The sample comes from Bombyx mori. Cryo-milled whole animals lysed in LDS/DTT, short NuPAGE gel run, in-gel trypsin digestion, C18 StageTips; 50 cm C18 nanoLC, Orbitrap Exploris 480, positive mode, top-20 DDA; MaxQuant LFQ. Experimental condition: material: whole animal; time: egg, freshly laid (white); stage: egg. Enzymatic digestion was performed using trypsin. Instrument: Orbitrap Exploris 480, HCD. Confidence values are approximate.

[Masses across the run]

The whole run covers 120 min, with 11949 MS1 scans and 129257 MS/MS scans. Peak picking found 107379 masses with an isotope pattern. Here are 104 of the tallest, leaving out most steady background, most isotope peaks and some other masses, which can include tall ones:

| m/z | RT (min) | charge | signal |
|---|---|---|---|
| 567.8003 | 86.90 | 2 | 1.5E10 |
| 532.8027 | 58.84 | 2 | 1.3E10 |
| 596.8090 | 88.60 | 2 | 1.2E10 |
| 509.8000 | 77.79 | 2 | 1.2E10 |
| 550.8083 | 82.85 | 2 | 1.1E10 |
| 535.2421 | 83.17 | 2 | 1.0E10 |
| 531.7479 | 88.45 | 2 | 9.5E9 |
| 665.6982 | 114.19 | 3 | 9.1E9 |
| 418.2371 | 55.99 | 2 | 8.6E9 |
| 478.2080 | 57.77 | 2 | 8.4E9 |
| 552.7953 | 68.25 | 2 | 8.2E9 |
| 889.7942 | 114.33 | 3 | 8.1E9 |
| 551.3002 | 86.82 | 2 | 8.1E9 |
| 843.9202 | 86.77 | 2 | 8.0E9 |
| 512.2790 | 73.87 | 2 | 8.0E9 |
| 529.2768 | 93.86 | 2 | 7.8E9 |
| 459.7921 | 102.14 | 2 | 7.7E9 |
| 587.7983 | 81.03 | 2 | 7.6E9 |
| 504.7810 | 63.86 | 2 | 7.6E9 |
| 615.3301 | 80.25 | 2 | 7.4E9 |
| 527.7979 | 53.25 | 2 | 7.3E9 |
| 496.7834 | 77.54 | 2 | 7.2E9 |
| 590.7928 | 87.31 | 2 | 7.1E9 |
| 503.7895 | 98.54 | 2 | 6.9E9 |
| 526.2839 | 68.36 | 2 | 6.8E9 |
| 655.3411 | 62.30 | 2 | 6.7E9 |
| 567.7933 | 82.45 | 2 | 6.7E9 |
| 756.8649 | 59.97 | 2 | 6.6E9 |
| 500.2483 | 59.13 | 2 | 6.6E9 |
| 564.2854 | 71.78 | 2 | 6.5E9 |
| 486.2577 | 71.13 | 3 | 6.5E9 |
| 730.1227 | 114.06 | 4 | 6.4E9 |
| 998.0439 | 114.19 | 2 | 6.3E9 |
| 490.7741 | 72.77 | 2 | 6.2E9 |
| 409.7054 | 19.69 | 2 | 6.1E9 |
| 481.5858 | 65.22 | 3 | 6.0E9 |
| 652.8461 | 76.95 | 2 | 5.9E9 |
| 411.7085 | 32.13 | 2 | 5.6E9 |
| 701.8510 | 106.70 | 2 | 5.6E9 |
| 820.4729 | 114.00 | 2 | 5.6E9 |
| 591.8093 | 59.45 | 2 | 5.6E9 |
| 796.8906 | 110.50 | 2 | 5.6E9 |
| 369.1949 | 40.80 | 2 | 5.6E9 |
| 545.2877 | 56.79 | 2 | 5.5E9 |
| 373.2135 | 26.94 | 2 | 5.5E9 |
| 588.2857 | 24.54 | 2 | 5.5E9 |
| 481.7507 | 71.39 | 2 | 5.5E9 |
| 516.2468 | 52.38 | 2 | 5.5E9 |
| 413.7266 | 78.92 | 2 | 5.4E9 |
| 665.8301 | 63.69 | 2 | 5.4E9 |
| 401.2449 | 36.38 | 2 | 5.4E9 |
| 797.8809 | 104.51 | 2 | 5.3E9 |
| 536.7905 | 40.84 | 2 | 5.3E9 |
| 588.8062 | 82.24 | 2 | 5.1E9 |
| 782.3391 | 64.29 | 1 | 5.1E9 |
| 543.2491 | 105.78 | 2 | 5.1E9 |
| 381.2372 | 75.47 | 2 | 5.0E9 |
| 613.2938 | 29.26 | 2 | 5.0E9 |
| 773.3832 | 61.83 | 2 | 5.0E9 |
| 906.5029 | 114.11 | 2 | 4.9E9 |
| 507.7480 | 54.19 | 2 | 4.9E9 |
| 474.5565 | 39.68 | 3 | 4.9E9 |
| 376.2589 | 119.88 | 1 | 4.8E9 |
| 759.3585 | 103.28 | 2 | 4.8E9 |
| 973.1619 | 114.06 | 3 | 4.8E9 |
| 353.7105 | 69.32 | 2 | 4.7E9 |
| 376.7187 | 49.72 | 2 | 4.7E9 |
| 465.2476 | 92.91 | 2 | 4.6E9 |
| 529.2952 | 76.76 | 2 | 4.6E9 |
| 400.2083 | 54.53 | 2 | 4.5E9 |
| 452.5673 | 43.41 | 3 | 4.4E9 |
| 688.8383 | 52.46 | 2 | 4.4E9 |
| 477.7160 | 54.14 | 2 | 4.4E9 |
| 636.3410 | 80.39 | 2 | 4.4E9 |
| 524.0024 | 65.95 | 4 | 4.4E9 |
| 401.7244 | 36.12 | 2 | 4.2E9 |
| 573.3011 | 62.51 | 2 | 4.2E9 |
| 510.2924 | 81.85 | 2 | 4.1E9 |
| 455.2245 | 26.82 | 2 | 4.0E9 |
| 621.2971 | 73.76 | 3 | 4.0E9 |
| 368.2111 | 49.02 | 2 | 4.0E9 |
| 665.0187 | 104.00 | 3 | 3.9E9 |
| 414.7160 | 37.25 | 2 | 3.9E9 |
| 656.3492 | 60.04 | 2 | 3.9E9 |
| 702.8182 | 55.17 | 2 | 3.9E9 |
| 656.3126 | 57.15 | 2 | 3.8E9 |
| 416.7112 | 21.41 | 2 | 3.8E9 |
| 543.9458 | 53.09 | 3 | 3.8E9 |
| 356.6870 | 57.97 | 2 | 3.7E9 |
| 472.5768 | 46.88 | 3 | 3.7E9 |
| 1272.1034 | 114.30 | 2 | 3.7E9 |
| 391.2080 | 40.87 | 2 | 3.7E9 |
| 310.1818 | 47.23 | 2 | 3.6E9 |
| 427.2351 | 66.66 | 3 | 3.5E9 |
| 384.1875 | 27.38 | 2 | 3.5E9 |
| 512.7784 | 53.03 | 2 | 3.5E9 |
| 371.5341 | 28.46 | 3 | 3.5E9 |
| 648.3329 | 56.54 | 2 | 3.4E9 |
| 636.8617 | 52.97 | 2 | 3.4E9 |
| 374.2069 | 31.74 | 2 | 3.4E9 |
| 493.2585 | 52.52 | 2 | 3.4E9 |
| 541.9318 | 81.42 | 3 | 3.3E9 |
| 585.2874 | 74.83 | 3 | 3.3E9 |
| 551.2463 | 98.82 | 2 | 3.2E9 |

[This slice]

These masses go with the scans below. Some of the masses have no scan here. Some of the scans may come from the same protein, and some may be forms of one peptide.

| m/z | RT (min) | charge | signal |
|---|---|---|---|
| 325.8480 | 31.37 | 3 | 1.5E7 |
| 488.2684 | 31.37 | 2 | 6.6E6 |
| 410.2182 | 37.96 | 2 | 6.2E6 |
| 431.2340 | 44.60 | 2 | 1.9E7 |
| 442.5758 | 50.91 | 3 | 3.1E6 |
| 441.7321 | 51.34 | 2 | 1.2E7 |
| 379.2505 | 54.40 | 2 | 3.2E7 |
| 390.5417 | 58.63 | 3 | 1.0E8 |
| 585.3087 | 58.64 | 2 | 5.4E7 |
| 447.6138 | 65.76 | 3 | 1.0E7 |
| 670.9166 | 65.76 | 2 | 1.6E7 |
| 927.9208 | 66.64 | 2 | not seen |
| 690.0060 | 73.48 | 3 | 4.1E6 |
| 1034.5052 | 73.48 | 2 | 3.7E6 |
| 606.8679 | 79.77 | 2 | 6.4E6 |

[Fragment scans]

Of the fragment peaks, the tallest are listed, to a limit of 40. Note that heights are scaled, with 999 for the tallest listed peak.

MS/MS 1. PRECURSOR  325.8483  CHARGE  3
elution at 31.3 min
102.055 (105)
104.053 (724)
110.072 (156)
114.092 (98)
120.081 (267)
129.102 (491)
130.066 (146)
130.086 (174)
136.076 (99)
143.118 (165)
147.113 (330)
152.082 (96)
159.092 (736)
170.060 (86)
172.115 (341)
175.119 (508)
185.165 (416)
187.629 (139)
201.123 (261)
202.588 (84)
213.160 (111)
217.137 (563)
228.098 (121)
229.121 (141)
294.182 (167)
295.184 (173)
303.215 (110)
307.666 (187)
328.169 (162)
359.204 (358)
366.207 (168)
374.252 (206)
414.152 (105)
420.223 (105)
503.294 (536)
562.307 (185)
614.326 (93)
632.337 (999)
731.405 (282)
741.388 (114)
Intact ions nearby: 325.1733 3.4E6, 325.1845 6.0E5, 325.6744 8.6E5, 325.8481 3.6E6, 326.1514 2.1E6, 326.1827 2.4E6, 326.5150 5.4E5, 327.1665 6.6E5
Proposed sequence: MIVEEAKR [99%]
What each peak is: {"imm. E": 102.055, "imm. M": 104.053, "y1": 175.119, "internal-IV-CO": 185.165, "y3++": 187.629, "internal-VE-CO": 201.123, "internal-IV": 213.160, "a2": 217.137, "internal-VE": 229.121, "y2": 303.215, "y5-H2O++": 307.666, "y6++": 366.207, "y3": 374.252, "y4": 503.294, "y5-H2O": 614.326, "y5": 632.337, "y6": 731.405}

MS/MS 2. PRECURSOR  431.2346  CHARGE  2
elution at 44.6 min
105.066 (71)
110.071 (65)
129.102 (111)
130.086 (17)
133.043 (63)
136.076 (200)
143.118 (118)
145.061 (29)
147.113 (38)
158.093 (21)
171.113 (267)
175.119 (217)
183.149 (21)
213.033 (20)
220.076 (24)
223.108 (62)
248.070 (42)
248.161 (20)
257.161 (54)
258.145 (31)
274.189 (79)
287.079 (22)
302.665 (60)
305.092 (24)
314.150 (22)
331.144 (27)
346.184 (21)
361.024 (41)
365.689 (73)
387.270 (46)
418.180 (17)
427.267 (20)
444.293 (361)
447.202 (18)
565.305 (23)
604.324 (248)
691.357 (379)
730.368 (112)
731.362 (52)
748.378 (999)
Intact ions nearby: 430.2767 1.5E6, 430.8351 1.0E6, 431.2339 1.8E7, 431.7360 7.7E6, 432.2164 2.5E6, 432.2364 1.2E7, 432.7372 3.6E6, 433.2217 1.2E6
Proposed sequence: LGSC[Carbamidomethyl]GLVR [99%]
What each peak is: {"imm. C(cam)": 133.043, "a2": 143.118, "internal-GS": 145.061, "y1-NH3": 158.093, "b2": 171.113, "y1": 175.119, "internal-SC[Carbamidomethyl]-CO": 220.076, "internal-SC[Carbamidomethyl]": 248.070, "y2-NH3": 257.161, "b3": 258.145, "y2": 274.189, "internal-GSC[Carbamidomethyl]-H2O": 287.079, "y5++": 302.665, "internal-GSC[Carbamidomethyl]": 305.092, "internal-C[Carbamidomethyl]GL": 331.144, "y6++": 346.184, "y7-H2O++": 365.689, "y3": 387.270, "b4": 418.180, "y4-NH3": 427.267, "y4": 444.293, "y5": 604.324, "y6": 691.357, "y7-H2O": 730.368, "y7": 748.378}

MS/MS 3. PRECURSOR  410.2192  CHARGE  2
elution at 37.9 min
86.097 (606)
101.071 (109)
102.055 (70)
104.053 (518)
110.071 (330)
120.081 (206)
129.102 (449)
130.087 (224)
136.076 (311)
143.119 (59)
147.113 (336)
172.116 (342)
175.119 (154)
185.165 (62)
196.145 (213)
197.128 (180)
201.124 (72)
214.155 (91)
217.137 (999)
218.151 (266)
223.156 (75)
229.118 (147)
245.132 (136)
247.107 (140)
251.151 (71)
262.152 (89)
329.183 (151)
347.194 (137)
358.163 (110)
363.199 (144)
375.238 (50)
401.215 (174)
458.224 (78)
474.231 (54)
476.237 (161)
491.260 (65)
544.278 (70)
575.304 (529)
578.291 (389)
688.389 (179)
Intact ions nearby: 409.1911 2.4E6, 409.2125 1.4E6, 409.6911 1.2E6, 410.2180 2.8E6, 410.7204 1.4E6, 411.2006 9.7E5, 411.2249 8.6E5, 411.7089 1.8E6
Compared with scan 1, the neutral mass is about 156.10 Da lighter. Moved by the same mass: that scan's y2 to 147.113 (y1 here), y3 to 218.151 (y2 here), y4 to 347.194 (y3 here), y5 to 476.237 (y4 here), y6 to 575.304 (y5 here).
Proposed sequence: MIVEEAK [99%]
What each peak is: {"imm. L/I": 86.097, "imm. E": 102.055, "imm. M": 104.053, "y1-H2O": 129.102, "y1-NH3": 130.087, "y1": 147.113, "y2-NH3": 201.124, "a2": 217.137, "y2": 218.151, "internal-VE": 229.118, "b2": 245.132, "y3-H2O": 329.183, "y3": 347.194, "internal-VEE": 358.163, "p-H2O++": 401.215, "y4-H2O": 458.224, "y4": 476.237, "y5": 575.304, "y6": 688.389}

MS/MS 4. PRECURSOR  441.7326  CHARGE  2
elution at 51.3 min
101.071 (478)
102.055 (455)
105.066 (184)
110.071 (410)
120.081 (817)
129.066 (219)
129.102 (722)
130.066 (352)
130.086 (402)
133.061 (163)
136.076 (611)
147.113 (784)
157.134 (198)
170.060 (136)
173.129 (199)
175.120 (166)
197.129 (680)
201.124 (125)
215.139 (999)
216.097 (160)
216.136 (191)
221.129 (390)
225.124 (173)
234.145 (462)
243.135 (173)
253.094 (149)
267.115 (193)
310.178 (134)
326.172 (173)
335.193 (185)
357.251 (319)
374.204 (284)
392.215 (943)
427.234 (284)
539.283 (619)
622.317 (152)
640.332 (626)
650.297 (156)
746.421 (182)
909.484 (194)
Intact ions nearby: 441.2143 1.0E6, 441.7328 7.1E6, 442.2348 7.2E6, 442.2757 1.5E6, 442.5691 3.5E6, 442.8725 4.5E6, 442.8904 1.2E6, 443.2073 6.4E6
Proposed sequence: ELTFGTSK [99%]
What each peak is: {"a1": 102.055, "imm. F": 120.081, "y1-H2O": 129.102, "y1-NH3": 130.086, "y1": 147.113, "a2": 215.139, "y2-H2O": 216.136, "b2-H2O": 225.124, "y2": 234.145, "b2": 243.135, "b3-H2O": 326.172, "y3": 335.193, "y4-H2O": 374.204, "y4": 392.215, "y5": 539.283, "y6-H2O": 622.317, "y6": 640.332}

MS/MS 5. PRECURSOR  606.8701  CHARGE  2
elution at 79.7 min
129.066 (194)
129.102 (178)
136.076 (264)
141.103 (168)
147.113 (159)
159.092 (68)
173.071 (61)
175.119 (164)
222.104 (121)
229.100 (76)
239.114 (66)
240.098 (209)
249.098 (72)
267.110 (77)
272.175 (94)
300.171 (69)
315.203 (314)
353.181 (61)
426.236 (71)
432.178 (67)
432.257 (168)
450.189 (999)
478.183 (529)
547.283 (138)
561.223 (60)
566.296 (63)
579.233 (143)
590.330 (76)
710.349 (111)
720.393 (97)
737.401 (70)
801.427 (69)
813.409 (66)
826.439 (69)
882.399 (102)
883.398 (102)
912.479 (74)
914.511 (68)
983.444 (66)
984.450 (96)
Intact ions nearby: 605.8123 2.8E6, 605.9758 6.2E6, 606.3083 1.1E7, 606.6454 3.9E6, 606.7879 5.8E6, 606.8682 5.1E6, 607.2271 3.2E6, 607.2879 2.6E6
Proposed sequence: QQIALATQLVK [60%]; else none of these [40%]
What each peak is: {"y1-H2O": 129.102, "y1": 147.113, "b2-H2O": 239.114, "b2-NH3": 240.098, "b3-NH3": 353.181}

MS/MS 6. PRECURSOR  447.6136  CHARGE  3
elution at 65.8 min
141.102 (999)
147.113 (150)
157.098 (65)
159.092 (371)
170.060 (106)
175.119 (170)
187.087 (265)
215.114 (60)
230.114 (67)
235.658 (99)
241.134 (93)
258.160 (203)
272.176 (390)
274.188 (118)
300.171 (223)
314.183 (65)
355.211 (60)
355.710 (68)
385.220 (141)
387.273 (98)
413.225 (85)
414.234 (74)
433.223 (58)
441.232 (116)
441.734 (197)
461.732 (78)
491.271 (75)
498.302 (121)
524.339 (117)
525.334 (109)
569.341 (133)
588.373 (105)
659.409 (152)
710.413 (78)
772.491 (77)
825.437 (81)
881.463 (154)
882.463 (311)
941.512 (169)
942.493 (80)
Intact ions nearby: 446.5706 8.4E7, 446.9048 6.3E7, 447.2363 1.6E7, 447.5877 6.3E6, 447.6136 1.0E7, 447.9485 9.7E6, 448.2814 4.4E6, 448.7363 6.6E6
Proposed sequence: KQQIALATQLVK [90%]
What each peak is: {"y1": 147.113, "b3": 385.220, "b4": 498.302, "b5": 569.341, "y5": 588.373, "y6": 659.409, "y7": 772.491}

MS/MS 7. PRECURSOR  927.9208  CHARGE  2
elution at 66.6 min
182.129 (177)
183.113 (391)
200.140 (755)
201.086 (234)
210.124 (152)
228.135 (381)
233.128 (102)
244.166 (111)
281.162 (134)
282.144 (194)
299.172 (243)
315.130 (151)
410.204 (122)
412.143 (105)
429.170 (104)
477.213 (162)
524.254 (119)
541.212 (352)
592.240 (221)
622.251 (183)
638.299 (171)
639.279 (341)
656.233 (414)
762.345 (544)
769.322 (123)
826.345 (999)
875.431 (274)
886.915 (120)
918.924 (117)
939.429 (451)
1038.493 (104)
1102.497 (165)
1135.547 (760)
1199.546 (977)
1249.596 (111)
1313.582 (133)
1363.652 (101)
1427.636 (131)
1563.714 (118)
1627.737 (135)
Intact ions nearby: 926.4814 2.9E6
Proposed sequence: QVAENNPYLGIDC[Carbamidomethyl]M[Oxidation]SK [99%]
What each peak is: {"a2": 200.140, "internal-AE": 201.086, "b2-H2O": 210.124, "b2": 228.135, "b3-H2O": 281.162, "b3-NH3": 282.144, "b3": 299.172, "internal-AEN": 315.130, "b4-H2O": 410.204, "y4-CH4SO": 477.213, "y4": 541.212, "y5-CH4SO": 592.240, "b6-NH3": 639.279, "y5": 656.233, "y7-CH4SO": 762.345, "y6": 769.322, "y7": 826.345, "y8-CH4SO": 875.431, "p-H2O++": 918.924, "y8": 939.429, "y9-CH4SO": 1038.493, "y9": 1102.497, "y10-CH4SO": 1135.547, "y10": 1199.546, "y11-CH4SO": 1249.596, "y11": 1313.582, "y12": 1427.636, "y14-CH4SO": 1563.714}

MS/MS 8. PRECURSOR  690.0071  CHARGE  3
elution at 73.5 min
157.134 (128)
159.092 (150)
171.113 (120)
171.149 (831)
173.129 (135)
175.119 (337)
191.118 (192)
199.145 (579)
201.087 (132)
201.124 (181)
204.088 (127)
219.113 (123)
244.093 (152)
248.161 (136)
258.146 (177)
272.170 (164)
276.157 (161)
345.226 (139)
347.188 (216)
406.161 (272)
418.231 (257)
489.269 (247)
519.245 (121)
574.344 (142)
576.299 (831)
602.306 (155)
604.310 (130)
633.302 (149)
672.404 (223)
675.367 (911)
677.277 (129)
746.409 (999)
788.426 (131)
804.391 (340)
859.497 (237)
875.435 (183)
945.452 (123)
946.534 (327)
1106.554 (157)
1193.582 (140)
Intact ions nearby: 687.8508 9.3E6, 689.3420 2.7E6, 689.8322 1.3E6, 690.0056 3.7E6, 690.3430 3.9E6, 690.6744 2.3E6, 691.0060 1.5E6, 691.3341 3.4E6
Proposed sequence: VVYGGGAAEASC[Carbamidomethyl]SLAVSAAAEK [99%]
What each peak is: {"internal-AV": 171.113, "a2": 171.149, "internal-SL-CO": 173.129, "b2": 199.145, "internal-AE": 201.087, "internal-SL": 201.124, "y2-H2O": 258.146, "y2": 276.157, "y3": 347.188, "y4": 418.231, "y5": 489.269, "y6": 576.299, "b7": 604.310, "y7": 675.367, "y8": 746.409, "b9": 804.391, "y9": 859.497, "b10": 875.435, "y10": 946.534, "y11": 1106.554, "y12": 1193.582}

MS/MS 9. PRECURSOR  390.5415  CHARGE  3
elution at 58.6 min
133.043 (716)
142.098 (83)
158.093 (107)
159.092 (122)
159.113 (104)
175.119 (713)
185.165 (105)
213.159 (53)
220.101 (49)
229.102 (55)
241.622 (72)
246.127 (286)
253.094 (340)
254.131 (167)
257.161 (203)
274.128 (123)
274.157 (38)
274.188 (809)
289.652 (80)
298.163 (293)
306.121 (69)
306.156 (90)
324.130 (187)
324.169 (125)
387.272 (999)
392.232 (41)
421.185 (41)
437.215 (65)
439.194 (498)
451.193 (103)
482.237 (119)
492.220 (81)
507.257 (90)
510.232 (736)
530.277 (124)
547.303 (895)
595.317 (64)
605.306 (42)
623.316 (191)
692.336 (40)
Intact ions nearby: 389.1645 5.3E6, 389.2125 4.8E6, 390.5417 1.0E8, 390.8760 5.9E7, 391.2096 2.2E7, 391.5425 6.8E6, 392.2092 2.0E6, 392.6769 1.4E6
Proposed sequence: SVHDALC[Carbamidomethyl]IVR [99%]
What each peak is: {"imm. C(cam)": 133.043, "y1-NH3": 158.093, "a2": 159.113, "y1": 175.119, "internal-IV-CO": 185.165, "internal-IV": 213.159, "b4++": 220.101, "internal-HD": 253.094, "y2-NH3": 257.161, "y4++": 274.157, "y2": 274.188, "b3-H2O": 306.156, "internal-HDA": 324.130, "b3": 324.169, "y3": 387.272, "b4-H2O": 421.185, "internal-HDAL": 437.215, "b4": 439.194, "a5": 482.237, "b5-H2O": 492.220, "b5": 510.232, "y4-NH3": 530.277, "y4": 547.303, "a6": 595.317, "b6-H2O": 605.306, "b6": 623.316}

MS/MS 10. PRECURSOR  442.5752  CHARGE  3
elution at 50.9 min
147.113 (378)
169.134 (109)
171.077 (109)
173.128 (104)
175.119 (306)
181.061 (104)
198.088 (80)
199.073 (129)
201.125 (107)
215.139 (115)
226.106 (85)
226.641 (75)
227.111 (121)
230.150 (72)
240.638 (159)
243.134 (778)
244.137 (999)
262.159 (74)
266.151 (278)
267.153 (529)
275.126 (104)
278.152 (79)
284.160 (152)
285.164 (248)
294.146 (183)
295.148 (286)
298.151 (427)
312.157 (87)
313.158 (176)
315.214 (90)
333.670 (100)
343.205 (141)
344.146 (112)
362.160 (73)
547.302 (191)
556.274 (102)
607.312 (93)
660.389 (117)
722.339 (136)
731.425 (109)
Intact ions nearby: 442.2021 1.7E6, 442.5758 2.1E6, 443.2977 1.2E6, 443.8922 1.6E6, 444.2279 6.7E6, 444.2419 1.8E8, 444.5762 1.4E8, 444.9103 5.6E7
Compared with scan 9, the neutral mass is about 156.10 Da heavier. The peaks in common include scan 9's y1 and y4. Moved by the same mass, divided by the ion's charge: scan 9's b4++ to 298.151 (b5++ here).
Proposed sequence: RSVHDALC[Carbamidomethyl]IVR [99%]
What each peak is: {"y1": 175.119, "b2-NH3": 227.111, "b4++": 240.638, "b2": 244.137, "b5++": 298.151, "a3": 315.214, "b6++": 333.670, "b3": 343.205, "y4": 547.302, "y5": 660.389, "y6": 731.425}

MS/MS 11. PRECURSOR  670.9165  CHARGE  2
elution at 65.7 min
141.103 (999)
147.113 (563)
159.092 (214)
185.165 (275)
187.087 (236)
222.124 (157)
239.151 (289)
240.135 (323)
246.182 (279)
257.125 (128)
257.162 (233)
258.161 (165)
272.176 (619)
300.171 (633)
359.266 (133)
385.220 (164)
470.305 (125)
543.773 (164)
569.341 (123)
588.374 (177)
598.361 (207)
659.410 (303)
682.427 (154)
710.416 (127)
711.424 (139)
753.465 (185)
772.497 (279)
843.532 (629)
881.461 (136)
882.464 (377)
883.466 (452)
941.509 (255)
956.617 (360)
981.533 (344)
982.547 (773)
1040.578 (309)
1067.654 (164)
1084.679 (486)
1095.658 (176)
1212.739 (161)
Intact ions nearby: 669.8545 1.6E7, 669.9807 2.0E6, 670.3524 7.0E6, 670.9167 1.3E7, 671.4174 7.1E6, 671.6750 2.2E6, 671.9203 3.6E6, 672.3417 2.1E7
Same neutral mass as scan 6, at another charge and at about the same time. Recurring here: scan 6's b3, b5, y1, y5, y6 and y7.
Proposed sequence: KQQIALATQLVK [99%]
What each peak is: {"y1": 147.113, "b2-H2O": 239.151, "b2-NH3": 240.135, "y2": 246.182, "internal-QQ": 257.125, "b2": 257.162, "y3": 359.266, "b3": 385.220, "b5": 569.341, "y5": 588.374, "y11-NH3++": 598.361, "y6": 659.410, "b6": 682.427, "b7": 753.465, "y7": 772.497, "y8": 843.532, "y9": 956.617, "y10-NH3": 1067.654, "y10": 1084.679, "b10": 1095.658, "y11": 1212.739}

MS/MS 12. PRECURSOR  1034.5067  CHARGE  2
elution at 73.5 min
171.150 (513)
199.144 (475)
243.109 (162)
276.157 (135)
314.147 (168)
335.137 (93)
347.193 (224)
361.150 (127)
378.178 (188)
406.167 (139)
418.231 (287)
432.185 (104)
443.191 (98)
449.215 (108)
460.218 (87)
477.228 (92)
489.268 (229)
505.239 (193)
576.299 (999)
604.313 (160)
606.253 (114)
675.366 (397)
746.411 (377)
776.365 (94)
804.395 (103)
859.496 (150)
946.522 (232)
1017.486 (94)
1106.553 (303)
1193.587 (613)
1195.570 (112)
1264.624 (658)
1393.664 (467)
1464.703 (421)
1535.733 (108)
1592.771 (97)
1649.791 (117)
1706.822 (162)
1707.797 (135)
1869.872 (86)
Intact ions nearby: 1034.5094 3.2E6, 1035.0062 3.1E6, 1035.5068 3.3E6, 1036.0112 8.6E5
The same neutral mass as scan 8, in a different charge state and at about the same time. The peaks in common include scan 8's y5, y6, y7, y8, y9, y10, y11 and y12.
Proposed sequence: VVYGGGAAEASC[Carbamidomethyl]SLAVSAAAEK [99%]
What each peak is: {"a2": 171.150, "b2": 199.144, "internal-GGGA": 243.109, "y2": 276.157, "internal-YGGG": 335.137, "y3": 347.193, "y4": 418.231, "y5": 489.268, "y6": 576.299, "b7": 604.313, "y7": 675.366, "y8": 746.411, "b9": 804.395, "y9": 859.496, "y10": 946.522, "y11": 1106.553, "y12": 1193.587, "y13": 1264.624, "b15": 1393.664, "y15": 1464.703, "y16": 1535.733, "y17": 1592.771, "y18": 1649.791, "y19": 1706.822, "y20": 1869.872}

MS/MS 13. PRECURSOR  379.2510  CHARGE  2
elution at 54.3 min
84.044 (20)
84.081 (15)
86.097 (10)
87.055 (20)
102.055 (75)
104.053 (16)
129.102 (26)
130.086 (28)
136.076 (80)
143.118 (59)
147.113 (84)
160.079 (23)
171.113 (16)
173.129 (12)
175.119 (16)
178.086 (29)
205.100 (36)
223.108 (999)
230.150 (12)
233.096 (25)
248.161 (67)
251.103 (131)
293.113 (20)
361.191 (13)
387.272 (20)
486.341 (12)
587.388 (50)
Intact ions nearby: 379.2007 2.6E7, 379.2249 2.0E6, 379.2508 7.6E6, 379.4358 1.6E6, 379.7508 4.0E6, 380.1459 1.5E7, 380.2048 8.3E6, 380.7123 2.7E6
Proposed sequence: AVTVLVR [80%]; else none of these [20%]
What each peak is: {"imm. L/I": 86.097, "a2": 143.118, "b2": 171.113, "y1": 175.119, "y3": 387.272, "y4": 486.341, "y5": 587.388}

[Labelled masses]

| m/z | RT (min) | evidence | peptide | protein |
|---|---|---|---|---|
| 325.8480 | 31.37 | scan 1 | MIVEEAKR | T-complex protein 1 subunit epsilon (A0A8R1WPM8) |
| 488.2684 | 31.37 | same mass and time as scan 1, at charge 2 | MIVEEAKR | T-complex protein 1 subunit epsilon (A0A8R1WPM8) |
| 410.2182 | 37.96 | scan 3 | MIVEEAK | T-complex protein 1 subunit epsilon (A0A8R1WPM8) |
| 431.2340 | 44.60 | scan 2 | LGSC[Carbamidomethyl]GLVR | T-complex protein 1 subunit epsilon (A0A8R1WPM8) |
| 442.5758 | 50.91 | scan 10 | RSVHDALC[Carbamidomethyl]IVR | T-complex protein 1 subunit epsilon (A0A8R1WPM8) |
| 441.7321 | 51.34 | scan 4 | ELTFGTSK | T-complex protein 1 subunit epsilon (A0A8R1WPM8) |
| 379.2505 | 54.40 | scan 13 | AVTVLVR (uncertain) | T-complex protein 1 subunit epsilon (A0A8R1WPM8), if the peptide is right |
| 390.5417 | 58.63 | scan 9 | SVHDALC[Carbamidomethyl]IVR | T-complex protein 1 subunit epsilon (A0A8R1WPM8) |
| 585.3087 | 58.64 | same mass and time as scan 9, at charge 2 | SVHDALC[Carbamidomethyl]IVR | T-complex protein 1 subunit epsilon (A0A8R1WPM8) |
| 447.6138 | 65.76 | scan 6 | KQQIALATQLVK | T-complex protein 1 subunit epsilon (A0A8R1WPM8) |
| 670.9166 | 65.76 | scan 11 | KQQIALATQLVK | T-complex protein 1 subunit epsilon (A0A8R1WPM8) |
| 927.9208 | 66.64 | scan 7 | QVAENNPYLGIDC[Carbamidomethyl]M[Oxidation]SK | T-complex protein 1 subunit epsilon (A0A8R1WPM8) |
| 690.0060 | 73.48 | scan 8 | VVYGGGAAEASC[Carbamidomethyl]SLAVSAAAEK | T-complex protein 1 subunit epsilon (A0A8R1WPM8) |
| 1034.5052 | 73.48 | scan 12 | VVYGGGAAEASC[Carbamidomethyl]SLAVSAAAEK | T-complex protein 1 subunit epsilon (A0A8R1WPM8) |
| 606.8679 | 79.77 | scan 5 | QQIALATQLVK (uncertain) | T-complex protein 1 subunit epsilon (A0A8R1WPM8), if the peptide is right |

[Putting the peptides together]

- Scans 1, 2, 3, 4, 6, 7, 8, 9, 10, 11 and 12: 9 peptides of T-complex protein 1 subunit epsilon (101743807, A0A8R1WPM8). These scans cover residues 354-369, 394-411, 419-440, 482-497 and 515-526 of its 542 residues. Scans 5 and 13 may belong here too.